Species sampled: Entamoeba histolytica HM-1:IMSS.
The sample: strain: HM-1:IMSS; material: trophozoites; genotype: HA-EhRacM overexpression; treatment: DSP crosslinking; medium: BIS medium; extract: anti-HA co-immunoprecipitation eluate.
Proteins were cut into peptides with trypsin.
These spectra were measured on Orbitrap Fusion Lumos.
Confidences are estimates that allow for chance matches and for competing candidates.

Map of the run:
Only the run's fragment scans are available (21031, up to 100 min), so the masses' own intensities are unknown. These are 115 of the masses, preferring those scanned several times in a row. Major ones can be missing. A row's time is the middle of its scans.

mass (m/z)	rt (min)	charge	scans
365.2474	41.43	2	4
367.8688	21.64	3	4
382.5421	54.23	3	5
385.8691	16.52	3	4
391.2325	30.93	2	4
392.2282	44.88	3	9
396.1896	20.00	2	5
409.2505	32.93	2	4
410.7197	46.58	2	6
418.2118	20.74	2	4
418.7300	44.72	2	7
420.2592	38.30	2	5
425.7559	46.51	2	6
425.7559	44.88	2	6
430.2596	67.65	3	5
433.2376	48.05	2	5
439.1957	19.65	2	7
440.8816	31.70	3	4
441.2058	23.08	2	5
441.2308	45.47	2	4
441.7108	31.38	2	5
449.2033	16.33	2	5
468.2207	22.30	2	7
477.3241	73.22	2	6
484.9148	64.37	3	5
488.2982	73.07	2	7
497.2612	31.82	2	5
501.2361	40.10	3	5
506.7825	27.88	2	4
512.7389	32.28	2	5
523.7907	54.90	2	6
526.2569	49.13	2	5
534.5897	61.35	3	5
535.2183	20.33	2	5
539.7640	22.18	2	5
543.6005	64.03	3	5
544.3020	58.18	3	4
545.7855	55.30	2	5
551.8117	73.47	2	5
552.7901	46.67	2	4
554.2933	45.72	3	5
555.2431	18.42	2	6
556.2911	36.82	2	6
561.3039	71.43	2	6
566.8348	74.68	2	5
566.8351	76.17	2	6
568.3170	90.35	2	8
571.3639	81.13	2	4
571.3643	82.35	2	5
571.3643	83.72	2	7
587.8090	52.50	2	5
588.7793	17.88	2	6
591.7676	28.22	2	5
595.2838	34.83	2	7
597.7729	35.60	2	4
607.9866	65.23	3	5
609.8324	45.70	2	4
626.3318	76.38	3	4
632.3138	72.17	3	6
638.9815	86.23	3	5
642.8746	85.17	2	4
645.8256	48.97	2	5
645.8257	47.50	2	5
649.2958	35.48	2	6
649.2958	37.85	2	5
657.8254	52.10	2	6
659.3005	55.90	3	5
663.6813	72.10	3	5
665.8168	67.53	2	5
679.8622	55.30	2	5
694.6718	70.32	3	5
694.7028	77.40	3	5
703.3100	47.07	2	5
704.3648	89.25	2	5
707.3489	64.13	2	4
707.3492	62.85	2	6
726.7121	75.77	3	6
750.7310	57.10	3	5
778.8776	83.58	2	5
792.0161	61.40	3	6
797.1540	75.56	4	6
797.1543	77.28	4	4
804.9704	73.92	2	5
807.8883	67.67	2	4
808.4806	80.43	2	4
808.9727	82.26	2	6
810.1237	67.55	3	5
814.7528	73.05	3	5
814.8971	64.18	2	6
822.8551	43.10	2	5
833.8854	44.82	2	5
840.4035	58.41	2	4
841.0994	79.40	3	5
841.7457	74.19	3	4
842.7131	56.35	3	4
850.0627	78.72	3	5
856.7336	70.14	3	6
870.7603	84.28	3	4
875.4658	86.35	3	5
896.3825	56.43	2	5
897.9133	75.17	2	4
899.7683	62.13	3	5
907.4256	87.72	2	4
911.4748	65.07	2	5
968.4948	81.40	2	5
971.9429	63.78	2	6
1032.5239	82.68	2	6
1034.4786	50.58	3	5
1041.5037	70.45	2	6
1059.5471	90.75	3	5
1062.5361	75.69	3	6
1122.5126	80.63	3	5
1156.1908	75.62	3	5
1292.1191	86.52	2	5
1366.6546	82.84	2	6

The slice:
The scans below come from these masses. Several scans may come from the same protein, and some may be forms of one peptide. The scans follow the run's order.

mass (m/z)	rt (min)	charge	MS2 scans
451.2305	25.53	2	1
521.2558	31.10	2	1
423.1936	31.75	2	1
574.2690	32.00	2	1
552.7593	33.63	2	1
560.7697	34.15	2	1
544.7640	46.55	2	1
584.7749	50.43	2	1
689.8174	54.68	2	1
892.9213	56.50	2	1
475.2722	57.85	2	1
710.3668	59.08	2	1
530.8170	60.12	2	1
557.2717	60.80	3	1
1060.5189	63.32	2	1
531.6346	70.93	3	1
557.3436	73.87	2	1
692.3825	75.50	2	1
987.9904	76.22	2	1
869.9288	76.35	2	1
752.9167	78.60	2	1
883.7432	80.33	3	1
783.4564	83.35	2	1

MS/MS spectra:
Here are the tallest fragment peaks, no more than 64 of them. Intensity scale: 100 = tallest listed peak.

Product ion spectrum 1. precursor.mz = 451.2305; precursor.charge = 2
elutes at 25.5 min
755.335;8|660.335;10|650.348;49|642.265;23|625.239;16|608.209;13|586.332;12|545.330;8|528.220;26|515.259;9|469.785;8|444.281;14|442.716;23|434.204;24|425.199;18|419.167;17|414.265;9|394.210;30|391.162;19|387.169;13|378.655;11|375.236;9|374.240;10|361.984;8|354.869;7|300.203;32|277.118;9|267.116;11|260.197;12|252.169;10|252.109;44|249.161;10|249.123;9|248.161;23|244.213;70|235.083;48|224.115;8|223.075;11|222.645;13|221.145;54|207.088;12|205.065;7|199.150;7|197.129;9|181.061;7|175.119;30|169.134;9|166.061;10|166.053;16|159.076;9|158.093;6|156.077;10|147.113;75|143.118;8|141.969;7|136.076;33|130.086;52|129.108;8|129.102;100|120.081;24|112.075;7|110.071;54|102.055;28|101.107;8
Best hit: NHFENIK 99%
Explained peaks:
147.113 y1
260.197 y2
374.240 y3
650.348 y5
394.210 y6^2+
252.109 b2
528.220 b4
642.265 b5
129.102 y1-H2O
130.086 y1-NH3
235.083 b2-NH3
625.239 b5-NH3
224.115 a2
442.716 p-NH3^2+
391.162 int(FEN)
101.107 imm(K)
102.055 imm(E)
110.071 imm(H)
120.081 imm(F)

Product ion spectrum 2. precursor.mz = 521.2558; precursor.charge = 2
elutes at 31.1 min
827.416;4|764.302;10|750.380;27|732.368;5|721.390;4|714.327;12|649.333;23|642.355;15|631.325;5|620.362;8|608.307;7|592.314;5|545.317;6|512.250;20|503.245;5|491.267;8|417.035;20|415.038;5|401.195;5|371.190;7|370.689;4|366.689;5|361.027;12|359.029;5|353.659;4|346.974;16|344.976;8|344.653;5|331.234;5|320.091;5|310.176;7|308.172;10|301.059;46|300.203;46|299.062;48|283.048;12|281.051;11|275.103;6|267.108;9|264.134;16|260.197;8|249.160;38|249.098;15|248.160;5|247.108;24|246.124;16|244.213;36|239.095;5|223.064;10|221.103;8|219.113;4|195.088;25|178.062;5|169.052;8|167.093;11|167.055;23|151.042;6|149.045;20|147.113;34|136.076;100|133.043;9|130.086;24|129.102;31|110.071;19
Best hit: QYTGTC[+57.0215]ALK 99%
Explained peaks:
147.113 y1
260.197 y2
331.234 y3
491.267 y4
592.314 y5
649.333 y6
750.380 y7
129.102 y1-H2O
130.086 y1-NH3
631.325 y6-H2O
732.368 y7-H2O
366.689 y7-H2O^2+
275.103 b2-NH3
764.302 b7-H2O
264.134 a2
512.250 p-H2O^2+
133.043 imm(C(cam))
136.076 imm(Y)

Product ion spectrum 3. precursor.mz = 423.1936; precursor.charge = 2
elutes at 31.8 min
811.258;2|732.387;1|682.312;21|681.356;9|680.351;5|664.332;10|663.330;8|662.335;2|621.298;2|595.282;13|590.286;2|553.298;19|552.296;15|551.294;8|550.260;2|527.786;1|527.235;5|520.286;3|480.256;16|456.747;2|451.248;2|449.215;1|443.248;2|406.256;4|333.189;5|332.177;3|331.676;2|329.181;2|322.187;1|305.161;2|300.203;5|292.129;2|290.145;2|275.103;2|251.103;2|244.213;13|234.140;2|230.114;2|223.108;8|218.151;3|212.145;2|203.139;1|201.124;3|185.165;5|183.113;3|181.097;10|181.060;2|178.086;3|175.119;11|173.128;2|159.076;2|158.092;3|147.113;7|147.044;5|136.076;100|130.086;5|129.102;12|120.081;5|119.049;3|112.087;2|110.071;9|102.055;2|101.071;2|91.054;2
Best hit: YSDFGTR 98%
Explained peaks:
175.119 y1
333.189 y3
480.256 y4
595.282 y5
682.312 y6
251.103 b2
158.092 y1-NH3
223.108 a2
159.076 int(GT)
112.087 imm(R-NH3)
120.081 imm(F)
136.076 imm(Y)

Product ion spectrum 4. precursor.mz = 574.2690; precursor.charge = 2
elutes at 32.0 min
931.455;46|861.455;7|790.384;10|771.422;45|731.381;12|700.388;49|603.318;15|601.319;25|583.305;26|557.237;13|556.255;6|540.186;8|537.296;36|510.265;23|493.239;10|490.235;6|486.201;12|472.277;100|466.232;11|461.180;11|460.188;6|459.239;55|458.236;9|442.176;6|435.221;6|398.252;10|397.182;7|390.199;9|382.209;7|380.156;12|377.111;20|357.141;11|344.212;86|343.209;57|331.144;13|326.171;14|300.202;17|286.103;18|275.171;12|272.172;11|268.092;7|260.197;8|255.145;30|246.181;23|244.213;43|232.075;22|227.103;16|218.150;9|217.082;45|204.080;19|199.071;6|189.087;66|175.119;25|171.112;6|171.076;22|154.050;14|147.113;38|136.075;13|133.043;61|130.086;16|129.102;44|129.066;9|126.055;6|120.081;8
Best hit: SEC[+57.0215]AVEPEVK 99%
Explained peaks:
147.113 y1
246.181 y2
472.277 y4
601.319 y5
700.388 y6
771.422 y7
931.455 y8
466.232 y8^2+
217.082 b2
377.111 b3
129.102 y1-H2O
130.086 y1-NH3
583.305 y5-H2O
199.071 b2-H2O
189.087 a2
326.171 int(VEP)
331.144 int(C[+57.0215]AV)
460.188 int(EC[+57.0215]AV)
133.043 imm(C(cam))

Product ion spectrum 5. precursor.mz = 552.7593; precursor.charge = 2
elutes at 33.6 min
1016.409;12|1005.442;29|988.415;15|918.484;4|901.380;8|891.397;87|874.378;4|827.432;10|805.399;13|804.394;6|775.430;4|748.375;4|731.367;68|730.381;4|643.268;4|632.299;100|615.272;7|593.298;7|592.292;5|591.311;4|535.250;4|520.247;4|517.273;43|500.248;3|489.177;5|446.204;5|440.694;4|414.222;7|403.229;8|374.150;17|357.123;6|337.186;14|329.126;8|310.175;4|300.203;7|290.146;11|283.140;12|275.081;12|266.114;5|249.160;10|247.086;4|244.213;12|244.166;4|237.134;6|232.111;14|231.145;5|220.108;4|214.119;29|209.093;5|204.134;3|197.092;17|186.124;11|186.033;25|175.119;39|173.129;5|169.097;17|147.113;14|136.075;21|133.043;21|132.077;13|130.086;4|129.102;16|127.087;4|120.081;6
Best hit: VNC[+57.0215]VDNLDR 99%
Explained peaks:
175.119 y1
290.146 y2
403.229 y3
517.273 y4
632.299 y5
731.367 y6
891.397 y7
446.204 y7^2+
1005.442 y8
214.119 b2
374.150 b3
500.248 y4-NH3
615.272 y5-NH3
874.378 y7-NH3
988.415 y8-NH3
197.092 b2-NH3
357.123 b3-NH3
186.124 a2
247.086 int(NC[+57.0215]-CO)
275.081 int(NC[+57.0215])
489.177 int(NC[+57.0215]VD)
133.043 imm(C(cam))

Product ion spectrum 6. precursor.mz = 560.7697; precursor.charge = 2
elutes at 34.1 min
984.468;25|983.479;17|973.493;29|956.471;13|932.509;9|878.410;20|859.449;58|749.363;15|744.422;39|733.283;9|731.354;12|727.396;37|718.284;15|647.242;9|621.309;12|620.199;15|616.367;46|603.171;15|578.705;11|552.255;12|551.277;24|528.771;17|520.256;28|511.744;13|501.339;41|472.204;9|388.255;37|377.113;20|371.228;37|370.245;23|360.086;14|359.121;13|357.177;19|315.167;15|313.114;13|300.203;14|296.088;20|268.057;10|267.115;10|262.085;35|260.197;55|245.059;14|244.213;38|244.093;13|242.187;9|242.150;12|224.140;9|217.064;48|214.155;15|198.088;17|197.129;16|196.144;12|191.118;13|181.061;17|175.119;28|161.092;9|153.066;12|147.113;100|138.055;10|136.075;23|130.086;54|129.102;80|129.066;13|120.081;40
Best hit: M[+15.9949]NDQDIQLK 99%
Explained peaks:
147.113 y1
260.197 y2
388.255 y3
501.339 y4
616.367 y5
744.422 y6
859.449 y7
973.493 y8
262.085 b2
377.113 b3
620.199 b5
733.283 b6
129.102 y1-H2O
130.086 y1-NH3
242.187 y2-H2O
370.245 y3-H2O
371.228 y3-NH3
727.396 y6-NH3
956.471 y8-NH3
198.088 b2-CH4SO
245.059 b2-NH3
313.114 b3-CH4SO
360.086 b3-NH3
603.171 b5-NH3
528.771 p-CH4SO^2+
552.255 p-NH3^2+
214.155 int(IQ-CO)
242.150 int(IQ)
244.093 int(DQ)
357.177 int(QDI)
359.121 int(DQD)
472.204 int(DQDI)

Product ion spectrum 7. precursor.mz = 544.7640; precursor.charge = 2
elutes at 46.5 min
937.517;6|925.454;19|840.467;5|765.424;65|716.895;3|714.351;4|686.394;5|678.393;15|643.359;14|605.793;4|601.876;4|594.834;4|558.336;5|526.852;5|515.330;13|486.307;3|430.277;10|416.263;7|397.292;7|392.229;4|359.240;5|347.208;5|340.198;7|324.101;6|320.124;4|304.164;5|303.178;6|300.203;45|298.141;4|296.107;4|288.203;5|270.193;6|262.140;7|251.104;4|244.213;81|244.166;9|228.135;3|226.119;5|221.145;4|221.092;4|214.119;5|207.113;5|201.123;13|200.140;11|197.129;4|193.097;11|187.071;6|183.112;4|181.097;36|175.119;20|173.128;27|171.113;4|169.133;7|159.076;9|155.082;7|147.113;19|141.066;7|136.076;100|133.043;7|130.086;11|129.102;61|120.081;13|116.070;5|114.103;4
Best hit: YC[+57.0215]SYVQIR 99%
Explained peaks:
175.119 y1
288.203 y2
416.263 y3
515.330 y4
678.393 y5
765.424 y6
925.454 y7
324.101 b2
270.193 y2-H2O
296.107 a2
133.043 imm(C(cam))
136.076 imm(Y)

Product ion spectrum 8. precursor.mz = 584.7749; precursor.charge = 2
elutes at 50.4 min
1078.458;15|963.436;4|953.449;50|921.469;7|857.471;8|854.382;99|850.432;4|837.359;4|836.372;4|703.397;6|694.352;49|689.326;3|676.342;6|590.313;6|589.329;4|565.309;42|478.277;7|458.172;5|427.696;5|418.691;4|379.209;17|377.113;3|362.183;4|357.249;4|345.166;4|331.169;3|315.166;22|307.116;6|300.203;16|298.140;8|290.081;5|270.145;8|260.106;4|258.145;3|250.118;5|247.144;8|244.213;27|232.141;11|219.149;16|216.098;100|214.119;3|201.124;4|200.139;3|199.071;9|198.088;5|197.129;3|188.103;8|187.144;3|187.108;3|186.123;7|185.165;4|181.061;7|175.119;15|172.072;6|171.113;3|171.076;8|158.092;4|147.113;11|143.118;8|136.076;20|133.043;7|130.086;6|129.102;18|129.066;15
Best hit: TNVC[+57.0215]ESVFGR 99%
Explained peaks:
175.119 y1
232.141 y2
379.209 y3
478.277 y4
565.309 y5
694.352 y6
854.382 y7
427.696 y7^2+
953.449 y8
216.098 b2
315.166 b3
158.092 y1-NH3
362.183 y3-NH3
676.342 y6-H2O
836.372 y7-H2O
837.359 y7-NH3
418.691 y7-H2O^2+
198.088 b2-H2O
199.071 b2-NH3
298.140 b3-NH3
458.172 b4-NH3
188.103 a2
186.123 int(NV-CO)
187.108 int(SV)
214.119 int(NV)
219.149 int(VF-CO)
247.144 int(VF)
260.106 int(VC[+57.0215])
290.081 int(C[+57.0215]E)
377.113 int(C[+57.0215]ES)
133.043 imm(C(cam))

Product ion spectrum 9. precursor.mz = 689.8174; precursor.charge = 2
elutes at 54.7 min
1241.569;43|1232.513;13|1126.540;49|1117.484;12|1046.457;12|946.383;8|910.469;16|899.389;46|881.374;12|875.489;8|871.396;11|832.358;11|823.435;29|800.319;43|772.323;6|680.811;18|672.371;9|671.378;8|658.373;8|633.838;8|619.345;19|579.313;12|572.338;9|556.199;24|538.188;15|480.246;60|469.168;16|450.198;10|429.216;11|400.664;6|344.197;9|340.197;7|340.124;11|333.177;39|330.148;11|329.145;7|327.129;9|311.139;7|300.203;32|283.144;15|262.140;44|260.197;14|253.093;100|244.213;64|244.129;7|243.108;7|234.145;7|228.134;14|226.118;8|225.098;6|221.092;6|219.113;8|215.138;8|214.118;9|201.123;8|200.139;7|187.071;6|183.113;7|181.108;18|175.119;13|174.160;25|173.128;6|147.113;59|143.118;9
Best hit: HDSESPFVFADK 99%
Explained peaks:
147.113 y1
262.140 y2
333.177 y3
480.246 y4
579.313 y5
823.435 y7
910.469 y8
1126.540 y10
1241.569 y11
253.093 b2
340.124 b3
469.168 b4
556.199 b5
327.129 b6^2+
800.319 b7
400.664 b7^2+
899.389 b8
450.198 b8^2+
1046.457 b9
1117.484 b10
1232.513 b11
244.129 y2-H2O
538.188 b5-H2O
881.374 b8-H2O
225.098 a2
772.323 a7
871.396 a8
680.811 p-H2O^2+
187.071 int(AD)
219.113 int(FA)
344.197 int(PFV)

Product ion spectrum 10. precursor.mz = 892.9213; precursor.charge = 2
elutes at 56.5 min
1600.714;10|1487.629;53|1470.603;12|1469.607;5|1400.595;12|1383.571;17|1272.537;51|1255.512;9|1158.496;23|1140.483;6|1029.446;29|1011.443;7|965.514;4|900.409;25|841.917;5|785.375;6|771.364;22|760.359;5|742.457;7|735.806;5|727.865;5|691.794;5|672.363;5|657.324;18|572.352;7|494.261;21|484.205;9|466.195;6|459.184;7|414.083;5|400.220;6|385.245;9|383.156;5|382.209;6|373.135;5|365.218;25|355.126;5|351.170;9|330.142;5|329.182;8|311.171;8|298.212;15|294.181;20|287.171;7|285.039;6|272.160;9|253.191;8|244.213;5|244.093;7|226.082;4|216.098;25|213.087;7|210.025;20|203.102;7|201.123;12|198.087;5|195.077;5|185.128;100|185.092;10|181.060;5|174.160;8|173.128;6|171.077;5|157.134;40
Best hit: IAISQNEEENYEAFK 99%
Explained peaks:
294.181 y2
365.218 y3
494.261 y4
657.324 y5
771.364 y6
900.409 y7
1029.446 y8
1158.496 y9
1272.537 y10
1400.595 y11
1487.629 y12
1600.714 y13
185.128 b2
298.212 b3
385.245 b4
1011.443 y8-H2O
1140.483 y9-H2O
1255.512 y10-NH3
1383.571 y11-NH3
691.794 y11-H2O^2+
1469.607 y12-H2O
1470.603 y12-NH3
735.806 y12-NH3^2+
157.134 a2
173.128 int(IS-CO)
198.087 int(SQ-H2O)
201.123 int(IS)
216.098 int(SQ)
226.082 int(NE-H2O)
244.093 int(NE)
272.160 int(AIS)
311.171 int(ISQ-H2O)
329.182 int(ISQ)
330.142 int(SQN)
355.126 int(NEE-H2O)
373.135 int(NEE)
400.220 int(AISQ)
459.184 int(SQNE)

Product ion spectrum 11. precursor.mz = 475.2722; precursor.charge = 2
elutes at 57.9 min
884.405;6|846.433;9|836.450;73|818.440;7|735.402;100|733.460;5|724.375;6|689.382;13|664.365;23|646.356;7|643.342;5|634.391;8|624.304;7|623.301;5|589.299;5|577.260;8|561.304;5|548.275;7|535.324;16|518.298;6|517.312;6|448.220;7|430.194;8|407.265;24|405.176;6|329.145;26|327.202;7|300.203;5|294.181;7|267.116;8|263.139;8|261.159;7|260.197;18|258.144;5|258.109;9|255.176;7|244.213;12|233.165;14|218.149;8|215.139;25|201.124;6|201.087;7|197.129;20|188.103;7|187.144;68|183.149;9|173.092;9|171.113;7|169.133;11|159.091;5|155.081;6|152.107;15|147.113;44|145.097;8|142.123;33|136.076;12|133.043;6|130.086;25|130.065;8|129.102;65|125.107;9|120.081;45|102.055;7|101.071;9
Best hit: LTAEQFLK 99%
Explained peaks:
147.113 y1
260.197 y2
407.265 y3
535.324 y4
664.365 y5
735.402 y6
836.450 y7
215.139 b2
129.102 y1-H2O
130.086 y1-NH3
517.312 y4-H2O
518.298 y4-NH3
646.356 y5-H2O
818.440 y7-H2O
197.129 b2-H2O
187.144 a2
145.097 int(TA-CO)
155.081 int(TA-H2O)
173.092 int(TA)
201.087 int(AE)
233.165 int(FL-CO)
258.109 int(EQ)
261.159 int(FL)
329.145 int(AEQ)
405.176 int(EQF)
430.194 int(TAEQ)
101.071 imm(Q)
102.055 imm(E)
120.081 imm(F)

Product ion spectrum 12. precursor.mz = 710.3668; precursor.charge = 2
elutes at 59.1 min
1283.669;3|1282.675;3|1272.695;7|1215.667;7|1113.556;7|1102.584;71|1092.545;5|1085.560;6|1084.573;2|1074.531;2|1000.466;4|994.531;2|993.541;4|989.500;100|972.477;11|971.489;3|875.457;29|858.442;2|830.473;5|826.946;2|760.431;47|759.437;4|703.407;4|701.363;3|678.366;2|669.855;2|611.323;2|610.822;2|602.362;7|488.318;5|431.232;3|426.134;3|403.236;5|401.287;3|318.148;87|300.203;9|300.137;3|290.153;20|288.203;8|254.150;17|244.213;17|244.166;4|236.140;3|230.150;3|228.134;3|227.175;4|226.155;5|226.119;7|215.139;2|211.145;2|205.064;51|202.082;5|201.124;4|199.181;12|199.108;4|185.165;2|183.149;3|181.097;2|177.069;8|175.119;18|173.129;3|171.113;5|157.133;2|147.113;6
Best hit: M[+15.9949]GLINDGTNSILR 99%
Explained peaks:
175.119 y1
288.203 y2
401.287 y3
488.318 y4
602.362 y5
703.407 y6
760.431 y7
875.457 y8
989.500 y9
1102.584 y10
1215.667 y11
1272.695 y12
205.064 b2
318.148 b3
431.232 b4
971.489 y9-H2O
972.477 y9-NH3
1084.573 y10-H2O
1085.560 y10-NH3
254.150 b3-CH4SO
300.137 b3-H2O
177.069 a2
290.153 a3
403.236 a4
678.366 p-CH4SO^2+
701.363 p-H2O^2+
171.113 int(GL)
173.129 int(SI-CO)
199.181 int(LI-CO)
201.124 int(SI)
202.082 int(NS)
227.175 int(LI)
228.134 int(IN)

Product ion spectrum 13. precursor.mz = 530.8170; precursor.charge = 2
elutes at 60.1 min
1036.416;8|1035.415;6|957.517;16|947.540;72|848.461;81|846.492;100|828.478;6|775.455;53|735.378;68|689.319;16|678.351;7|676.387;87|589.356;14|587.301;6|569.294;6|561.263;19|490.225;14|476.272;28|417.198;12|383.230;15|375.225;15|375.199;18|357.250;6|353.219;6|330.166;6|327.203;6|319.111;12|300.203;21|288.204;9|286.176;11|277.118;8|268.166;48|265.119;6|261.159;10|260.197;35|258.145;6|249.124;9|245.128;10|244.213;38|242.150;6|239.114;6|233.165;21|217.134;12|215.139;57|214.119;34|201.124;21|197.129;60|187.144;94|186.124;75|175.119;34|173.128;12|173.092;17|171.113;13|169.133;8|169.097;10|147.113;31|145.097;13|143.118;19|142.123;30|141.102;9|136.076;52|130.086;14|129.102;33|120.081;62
Best hit: ITAVSLTDLK 99%
Explained peaks:
147.113 y1
260.197 y2
375.225 y3
476.272 y4
589.356 y5
676.387 y6
775.455 y7
846.492 y8
947.540 y9
215.139 b2
286.176 b3
129.102 y1-H2O
130.086 y1-NH3
828.478 y8-H2O
197.129 b2-H2O
268.166 b3-H2O
187.144 a2
143.118 int(AV-CO)
145.097 int(TA-CO)
171.113 int(AV)
173.092 int(TA)
173.128 int(SL-CO)
201.124 int(SL)
258.145 int(AVS)
330.166 int(LTD)
417.198 int(SLTD)

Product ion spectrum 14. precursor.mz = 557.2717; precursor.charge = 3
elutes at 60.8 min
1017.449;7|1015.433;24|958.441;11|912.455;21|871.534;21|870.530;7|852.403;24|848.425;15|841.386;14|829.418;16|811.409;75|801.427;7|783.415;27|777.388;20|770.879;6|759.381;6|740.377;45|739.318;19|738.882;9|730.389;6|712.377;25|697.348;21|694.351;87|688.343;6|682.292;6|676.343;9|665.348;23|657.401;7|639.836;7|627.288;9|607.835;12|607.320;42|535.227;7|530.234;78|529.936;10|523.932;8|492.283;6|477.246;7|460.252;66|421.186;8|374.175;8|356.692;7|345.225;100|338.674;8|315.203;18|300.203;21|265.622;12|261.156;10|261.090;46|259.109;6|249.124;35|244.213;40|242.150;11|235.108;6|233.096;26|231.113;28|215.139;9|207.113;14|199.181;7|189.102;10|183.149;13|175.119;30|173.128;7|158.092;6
Best hit: EFDRPLAM[+15.9949]SFDGIR 99%
Explained peaks:
175.119 y1
345.225 y3
460.252 y4
607.320 y5
694.351 y6
841.386 y7
639.836 y11^2+
697.348 y12^2+
770.879 y13^2+
829.418 b7
158.092 y1-NH3
676.343 y6-H2O
338.674 y6-H2O^2+
777.388 y7-CH4SO
848.425 y8-CH4SO
607.835 y11-CH4SO^2+
665.348 y12-CH4SO^2+
688.343 y12-H2O^2+
738.882 y13-CH4SO^2+
259.109 b2-H2O
530.234 b4-H2O
265.622 b4-H2O^2+
627.288 b5-H2O
740.377 b6-H2O
811.409 b7-H2O
912.455 b8-CH4SO
958.441 b8-H2O
249.124 a2
801.427 a7
207.113 int(SF-CO)
235.108 int(SF)

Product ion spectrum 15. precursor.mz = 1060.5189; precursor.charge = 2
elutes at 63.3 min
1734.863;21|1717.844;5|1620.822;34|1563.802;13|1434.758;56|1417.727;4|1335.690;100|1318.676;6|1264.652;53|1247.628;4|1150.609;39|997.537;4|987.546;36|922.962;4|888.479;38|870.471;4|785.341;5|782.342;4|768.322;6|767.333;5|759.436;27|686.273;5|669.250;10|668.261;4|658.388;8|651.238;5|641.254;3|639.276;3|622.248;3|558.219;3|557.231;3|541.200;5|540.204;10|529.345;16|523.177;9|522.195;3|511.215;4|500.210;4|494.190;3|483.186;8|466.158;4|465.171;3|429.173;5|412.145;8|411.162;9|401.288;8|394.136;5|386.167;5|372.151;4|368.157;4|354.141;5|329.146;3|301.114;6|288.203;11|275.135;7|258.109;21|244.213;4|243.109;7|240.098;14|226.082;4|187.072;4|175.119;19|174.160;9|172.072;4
Best hit: GAEQNGEVANYVETEQIIR 99%
Explained peaks:
175.119 y1
288.203 y2
401.288 y3
529.345 y4
658.388 y5
759.436 y6
888.479 y7
987.546 y8
1150.609 y9
1264.652 y10
1335.690 y11
1434.758 y12
1563.802 y13
1620.822 y14
1734.863 y15
258.109 b3
386.167 b4
500.210 b5
557.231 b6
686.273 b7
785.341 b8
870.471 y7-H2O
1247.628 y10-NH3
1417.727 y12-NH3
1717.844 y15-NH3
922.962 y16-H2O^2+
240.098 b3-H2O
368.157 b4-H2O
483.186 b5-NH3
540.204 b6-NH3
668.261 b7-H2O
669.250 b7-NH3
767.333 b8-H2O
768.322 b8-NH3
172.072 int(NG)
187.072 int(GE)
243.109 int(QN)
301.114 int(NGE)
329.146 int(AEQ)
354.141 int(EQN-H2O)
372.151 int(EQN)
429.173 int(EQNG)

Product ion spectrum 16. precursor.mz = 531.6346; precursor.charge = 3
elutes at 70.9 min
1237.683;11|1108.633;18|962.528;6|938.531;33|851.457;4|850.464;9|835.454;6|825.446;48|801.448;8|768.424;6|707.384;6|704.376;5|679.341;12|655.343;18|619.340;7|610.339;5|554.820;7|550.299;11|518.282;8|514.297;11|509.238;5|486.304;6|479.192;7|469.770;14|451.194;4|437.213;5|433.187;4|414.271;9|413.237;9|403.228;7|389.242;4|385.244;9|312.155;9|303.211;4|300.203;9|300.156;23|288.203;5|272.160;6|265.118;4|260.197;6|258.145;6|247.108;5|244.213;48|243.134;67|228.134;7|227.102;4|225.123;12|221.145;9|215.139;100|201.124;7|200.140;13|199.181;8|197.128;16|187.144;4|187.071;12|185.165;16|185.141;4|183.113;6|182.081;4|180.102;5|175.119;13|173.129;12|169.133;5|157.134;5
Best hit: IEIEGIIGIHELEK 99%
Explained peaks:
389.242 y3
518.282 y4
655.343 y5
768.424 y6
825.446 y7
938.531 y8
469.770 y8^2+
1108.633 y10
554.820 y10^2+
1237.683 y11
619.340 y11^2+
243.134 b2
258.145 y2-H2O
610.339 y11-H2O^2+
225.123 b2-H2O
215.139 a2
187.071 int(EG)
300.156 int(IEG)
413.237 int(IEGI)
437.213 int(GIHE)
509.238 int(HELE)

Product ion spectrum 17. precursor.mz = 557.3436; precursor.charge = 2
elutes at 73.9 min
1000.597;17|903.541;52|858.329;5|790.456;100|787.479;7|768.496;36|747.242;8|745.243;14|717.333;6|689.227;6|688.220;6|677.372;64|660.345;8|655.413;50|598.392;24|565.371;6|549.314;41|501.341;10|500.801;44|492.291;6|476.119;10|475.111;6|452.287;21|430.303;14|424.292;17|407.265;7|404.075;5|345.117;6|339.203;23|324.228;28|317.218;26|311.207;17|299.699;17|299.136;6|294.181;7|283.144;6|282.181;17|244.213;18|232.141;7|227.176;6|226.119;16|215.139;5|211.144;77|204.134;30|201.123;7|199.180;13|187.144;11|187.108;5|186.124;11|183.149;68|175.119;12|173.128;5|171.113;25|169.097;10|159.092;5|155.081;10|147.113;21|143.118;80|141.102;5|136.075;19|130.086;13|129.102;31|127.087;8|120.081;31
Best hit: LPIIQGFIGR 99%
Explained peaks:
175.119 y1
232.141 y2
492.291 y4
549.314 y5
677.372 y6
790.456 y7
903.541 y8
1000.597 y9
500.801 y9^2+
211.144 b2
324.228 b3
565.371 b5
660.345 y6-NH3
183.149 a2
143.118 int(IG-CO)
171.113 int(IG)
199.180 int(II-CO)
227.176 int(II)
452.287 int(PIIQ)
120.081 imm(F)

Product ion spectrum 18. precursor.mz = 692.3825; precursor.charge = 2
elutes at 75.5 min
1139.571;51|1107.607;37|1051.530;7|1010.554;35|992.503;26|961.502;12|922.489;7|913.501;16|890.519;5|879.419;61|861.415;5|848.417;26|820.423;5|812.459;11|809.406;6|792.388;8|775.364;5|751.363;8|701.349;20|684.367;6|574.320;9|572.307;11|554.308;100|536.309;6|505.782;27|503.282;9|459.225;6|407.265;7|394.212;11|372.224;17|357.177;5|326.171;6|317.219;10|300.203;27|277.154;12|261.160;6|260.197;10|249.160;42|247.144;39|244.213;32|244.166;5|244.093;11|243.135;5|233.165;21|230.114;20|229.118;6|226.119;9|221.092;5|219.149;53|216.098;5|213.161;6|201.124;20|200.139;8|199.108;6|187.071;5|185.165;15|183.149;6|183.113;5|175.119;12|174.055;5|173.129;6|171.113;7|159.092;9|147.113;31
Best hit: YLPPTYIEFIK 99%
Explained peaks:
147.113 y1
260.197 y2
407.265 y3
536.309 y4
812.459 y6
913.501 y7
1010.554 y8
505.782 y8^2+
1107.607 y9
554.308 y9^2+
277.154 b2
572.307 b5
249.160 a2
459.225 int(PPTY)
701.349 int(PPTYIE)
751.363 int(PTYIEF)

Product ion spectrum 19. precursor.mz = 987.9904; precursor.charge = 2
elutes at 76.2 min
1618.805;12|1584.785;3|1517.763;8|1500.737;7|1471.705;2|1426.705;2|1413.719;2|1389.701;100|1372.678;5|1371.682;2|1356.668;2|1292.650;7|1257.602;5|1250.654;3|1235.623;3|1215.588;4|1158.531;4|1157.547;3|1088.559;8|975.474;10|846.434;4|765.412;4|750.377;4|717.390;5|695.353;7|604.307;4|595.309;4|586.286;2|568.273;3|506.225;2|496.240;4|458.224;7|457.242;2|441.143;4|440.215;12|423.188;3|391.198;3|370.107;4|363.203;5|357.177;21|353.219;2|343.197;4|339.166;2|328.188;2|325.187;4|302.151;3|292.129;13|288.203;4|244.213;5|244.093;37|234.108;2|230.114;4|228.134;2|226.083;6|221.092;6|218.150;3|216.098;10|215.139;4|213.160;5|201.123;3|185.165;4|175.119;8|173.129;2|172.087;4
Best hit: NELTQPGFIEEINSIDR 99%
Explained peaks:
175.119 y1
604.307 y5
717.390 y6
846.434 y7
975.474 y8
1088.559 y9
1235.623 y10
1292.650 y11
1389.701 y12
695.353 y12^2+
1517.763 y13
1618.805 y14
244.093 b2
357.177 b3
458.224 b4
586.286 b5
1371.682 b12
1372.678 y12-NH3
1500.737 y13-NH3
750.377 y13-H2O^2+
226.083 b2-H2O
339.166 b3-H2O
440.215 b4-H2O
568.273 b5-H2O
216.098 a2
173.129 int(SI-CO)
201.123 int(SI)
215.139 int(LT)
228.134 int(IN)
230.114 int(TQ)
302.151 int(PGF)
325.187 int(LTQ-H2O)
343.197 int(LTQ)

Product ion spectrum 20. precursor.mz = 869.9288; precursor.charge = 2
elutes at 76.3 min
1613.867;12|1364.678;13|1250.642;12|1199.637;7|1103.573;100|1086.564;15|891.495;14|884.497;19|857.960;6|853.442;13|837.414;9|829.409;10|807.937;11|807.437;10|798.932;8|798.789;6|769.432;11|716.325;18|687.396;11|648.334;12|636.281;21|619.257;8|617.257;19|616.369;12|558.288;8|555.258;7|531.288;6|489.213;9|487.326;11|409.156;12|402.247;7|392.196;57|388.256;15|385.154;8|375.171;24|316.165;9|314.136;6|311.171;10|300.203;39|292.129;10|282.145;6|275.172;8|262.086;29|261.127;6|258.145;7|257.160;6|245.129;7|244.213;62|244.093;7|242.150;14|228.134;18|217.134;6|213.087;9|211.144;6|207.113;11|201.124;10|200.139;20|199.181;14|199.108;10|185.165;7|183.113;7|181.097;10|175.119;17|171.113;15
Best hit: NLM[+15.9949]NFPDGFAEVLQK 99%
Explained peaks:
275.172 y2
388.256 y3
487.326 y4
616.369 y5
687.396 y6
891.495 y8
1103.573 y10
1250.642 y11
1364.678 y12
228.134 b2
375.171 b3
489.213 b4
636.281 b5
257.160 y2-H2O
258.145 y2-NH3
311.171 b3-CH4SO
619.257 b5-NH3
200.139 a2
409.156 int(M[+15.9949]NF)
617.257 int(PDGFAE)

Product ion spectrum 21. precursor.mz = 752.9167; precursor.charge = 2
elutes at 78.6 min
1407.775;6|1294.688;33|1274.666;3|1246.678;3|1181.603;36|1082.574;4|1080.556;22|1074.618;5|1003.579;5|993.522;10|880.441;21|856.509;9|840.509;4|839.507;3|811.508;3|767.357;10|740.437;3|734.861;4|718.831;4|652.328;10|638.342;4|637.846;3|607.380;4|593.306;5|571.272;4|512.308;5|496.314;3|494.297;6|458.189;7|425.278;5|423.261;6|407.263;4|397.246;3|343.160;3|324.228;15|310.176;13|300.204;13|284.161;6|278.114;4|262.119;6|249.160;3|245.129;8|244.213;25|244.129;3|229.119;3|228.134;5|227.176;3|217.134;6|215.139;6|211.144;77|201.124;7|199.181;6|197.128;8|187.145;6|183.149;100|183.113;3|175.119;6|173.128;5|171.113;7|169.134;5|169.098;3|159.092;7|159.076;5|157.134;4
Best hit: PIITSILDNDLYK 99%
Explained peaks:
310.176 y2
423.261 y3
652.328 y5
767.357 y6
880.441 y7
993.522 y8
1080.556 y9
1181.603 y10
1294.688 y11
1407.775 y12
211.144 b2
324.228 b3
425.278 b4
512.308 b5
1082.574 b10
407.263 b4-H2O
494.297 b5-H2O
607.380 b6-H2O
183.149 a2
173.128 int(SI-CO)
183.113 int(SI-H2O)
187.145 int(IT-CO)
197.128 int(IT-H2O)
199.181 int(II-CO)
201.124 int(SI)
215.139 int(IT)
227.176 int(II)
229.119 int(LD)
343.160 int(LDN)
458.189 int(LDND)

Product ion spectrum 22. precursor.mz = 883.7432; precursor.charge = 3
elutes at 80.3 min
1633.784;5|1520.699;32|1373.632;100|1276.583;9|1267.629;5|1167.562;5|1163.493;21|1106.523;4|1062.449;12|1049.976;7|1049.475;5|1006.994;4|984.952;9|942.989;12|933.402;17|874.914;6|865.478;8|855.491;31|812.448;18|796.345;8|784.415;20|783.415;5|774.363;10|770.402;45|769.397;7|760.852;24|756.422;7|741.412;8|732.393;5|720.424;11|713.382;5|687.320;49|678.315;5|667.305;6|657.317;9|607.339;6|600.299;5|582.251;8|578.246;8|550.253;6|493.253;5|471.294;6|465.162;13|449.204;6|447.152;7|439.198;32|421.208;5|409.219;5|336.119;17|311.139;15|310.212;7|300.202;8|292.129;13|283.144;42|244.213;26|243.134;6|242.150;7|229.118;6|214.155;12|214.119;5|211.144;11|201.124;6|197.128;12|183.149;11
Best hit: FYQIEGYDIFPITEHEEESFR 99%
Explained peaks:
409.219 y3
667.305 y5
796.345 y6
933.402 y7
1062.449 y8
1163.493 y9
582.251 y9^2+
687.320 y11^2+
1520.699 y12
760.852 y12^2+
1633.784 y13
874.914 y14^2+
984.952 y16^2+
1049.475 y17^2+
311.139 b2
439.198 b3
1276.583 b10
1373.632 b11
678.315 y11-H2O^2+
283.144 a2
183.149 int(PI-CO)
201.124 int(DI-CO)
211.144 int(PI)
214.155 int(QI-CO)
229.118 int(DI)
242.150 int(QI)
243.134 int(IE)
292.129 int(YQ)
336.119 int(GYD)
449.204 int(GYDI)
465.162 int(EGYD)
471.294 int(IFPI)
1049.976 y17^2+ isotope

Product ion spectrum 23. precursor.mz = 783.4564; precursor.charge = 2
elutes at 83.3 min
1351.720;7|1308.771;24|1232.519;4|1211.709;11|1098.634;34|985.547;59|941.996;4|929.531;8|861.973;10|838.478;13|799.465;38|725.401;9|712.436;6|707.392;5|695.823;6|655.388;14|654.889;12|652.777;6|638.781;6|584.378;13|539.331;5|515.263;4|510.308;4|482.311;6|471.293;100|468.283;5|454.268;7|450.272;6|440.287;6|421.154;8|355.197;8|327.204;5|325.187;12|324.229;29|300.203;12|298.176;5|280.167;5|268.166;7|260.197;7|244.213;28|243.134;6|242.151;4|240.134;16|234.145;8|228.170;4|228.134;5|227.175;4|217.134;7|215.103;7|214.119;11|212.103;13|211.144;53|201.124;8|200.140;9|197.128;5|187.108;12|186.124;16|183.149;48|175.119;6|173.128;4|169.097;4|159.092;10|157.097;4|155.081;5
Best hit: GSIPLLWSQIPNIK 99%
Explained peaks:
260.197 y2
471.293 y4
584.378 y5
712.436 y6
799.465 y7
985.547 y8
1098.634 y9
1211.709 y10
1308.771 y11
654.889 y11^2+
355.197 b4
468.283 b5
454.268 y4-NH3
240.134 b3-H2O
450.272 b5-H2O
327.204 a4
440.287 a5
173.128 int(SI-CO)
183.149 int(IP-CO)
200.140 int(NI-CO)
201.124 int(SI)
211.144 int(IP)
212.103 int(PN)
227.175 int(LL)
228.134 int(NI)
242.151 int(QI)
280.167 int(SIP-H2O)
298.176 int(SIP)
324.229 int(IPL)
325.187 int(IPN)
510.308 int(PLLW)
515.263 int(LWSQ)
725.401 int(PLLWSQ)
159.092 imm(W)
655.388 y11^2+ isotope

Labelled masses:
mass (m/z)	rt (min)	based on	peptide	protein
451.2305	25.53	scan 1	NHFENIK	Phosphoinositide phosphatase, putative (C4LW32)
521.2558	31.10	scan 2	QYTGTC[+57.0215]ALK	Phosphoinositide phosphatase, putative (C4LW32)
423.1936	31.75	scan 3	YSDFGTR	nicotinate phosphoribosyltransferase (C4LUN7)
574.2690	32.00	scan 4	SEC[+57.0215]AVEPEVK	Phosphoinositide phosphatase, putative (C4LW32)
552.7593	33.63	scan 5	VNC[+57.0215]VDNLDR	Phosphoinositide phosphatase, putative (C4LW32)
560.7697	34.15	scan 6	M[+15.9949]NDQDIQLK	Phosphoinositide phosphatase, putative (C4LW32)
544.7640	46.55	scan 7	YC[+57.0215]SYVQIR	Phosphoinositide phosphatase, putative (C4LW32)
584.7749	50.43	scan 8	TNVC[+57.0215]ESVFGR	Phosphoinositide phosphatase, putative (C4LW32)
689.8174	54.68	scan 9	HDSESPFVFADK	nicotinate phosphoribosyltransferase (C4LUN7)
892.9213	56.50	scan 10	IAISQNEEENYEAFK	Phosphoinositide phosphatase, putative (C4LW32)
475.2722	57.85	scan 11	LTAEQFLK	Phosphoinositide phosphatase, putative (C4LW32)
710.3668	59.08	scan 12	M[+15.9949]GLINDGTNSILR	Phosphoinositide phosphatase, putative (C4LW32)
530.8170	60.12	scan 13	ITAVSLTDLK	Phosphoinositide phosphatase, putative (C4LW32)
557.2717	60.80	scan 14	EFDRPLAM[+15.9949]SFDGIR	nicotinate phosphoribosyltransferase (C4LUN7)
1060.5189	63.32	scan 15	GAEQNGEVANYVETEQIIR	Phosphoinositide phosphatase, putative (C4LW32)
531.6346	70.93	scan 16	IEIEGIIGIHELEK	Phosphoinositide phosphatase, putative (C4LW32)
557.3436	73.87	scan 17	LPIIQGFIGR	Phosphoinositide phosphatase, putative (C4LW32)
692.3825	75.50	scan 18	YLPPTYIEFIK	nicotinate phosphoribosyltransferase (C4LUN7)
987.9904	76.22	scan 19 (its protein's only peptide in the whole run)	NELTQPGFIEEINSIDR	Serine/threonine-protein phosphatase (C4LYR7) (rests on one peptide)
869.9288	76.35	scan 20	NLM[+15.9949]NFPDGFAEVLQK	nicotinate phosphoribosyltransferase (C4LUN7)
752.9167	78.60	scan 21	PIITSILDNDLYK	nicotinate phosphoribosyltransferase (C4LUN7)
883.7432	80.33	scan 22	FYQIEGYDIFPITEHEEESFR	Phosphoinositide phosphatase, putative (C4LW32)
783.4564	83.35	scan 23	GSIPLLWSQIPNIK	Phosphoinositide phosphatase, putative (C4LW32)

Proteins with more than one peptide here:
- Scans 1, 2, 4, 5, 6, 7, 8, 10, 11, 12, 13, 15, 16, 17, 22 and 23: 16 peptides of Phosphoinositide phosphatase, putative (EHI_141860, C4LW32). These scans cover residues 53-66, 87-107, 169-188, 217-235, 240-261, 266-287, 293-302, 319-327, 374-400, 437-445 and 457-469 of its 586 residues.
- Scans 3, 9, 14, 18, 20 and 21: 6 peptides of nicotinate phosphoribosyltransferase (EHI_023260, C4LUN7). These scans cover residues 2-14, 38-52, 75-85, 160-166 and 258-283 of its 390 residues.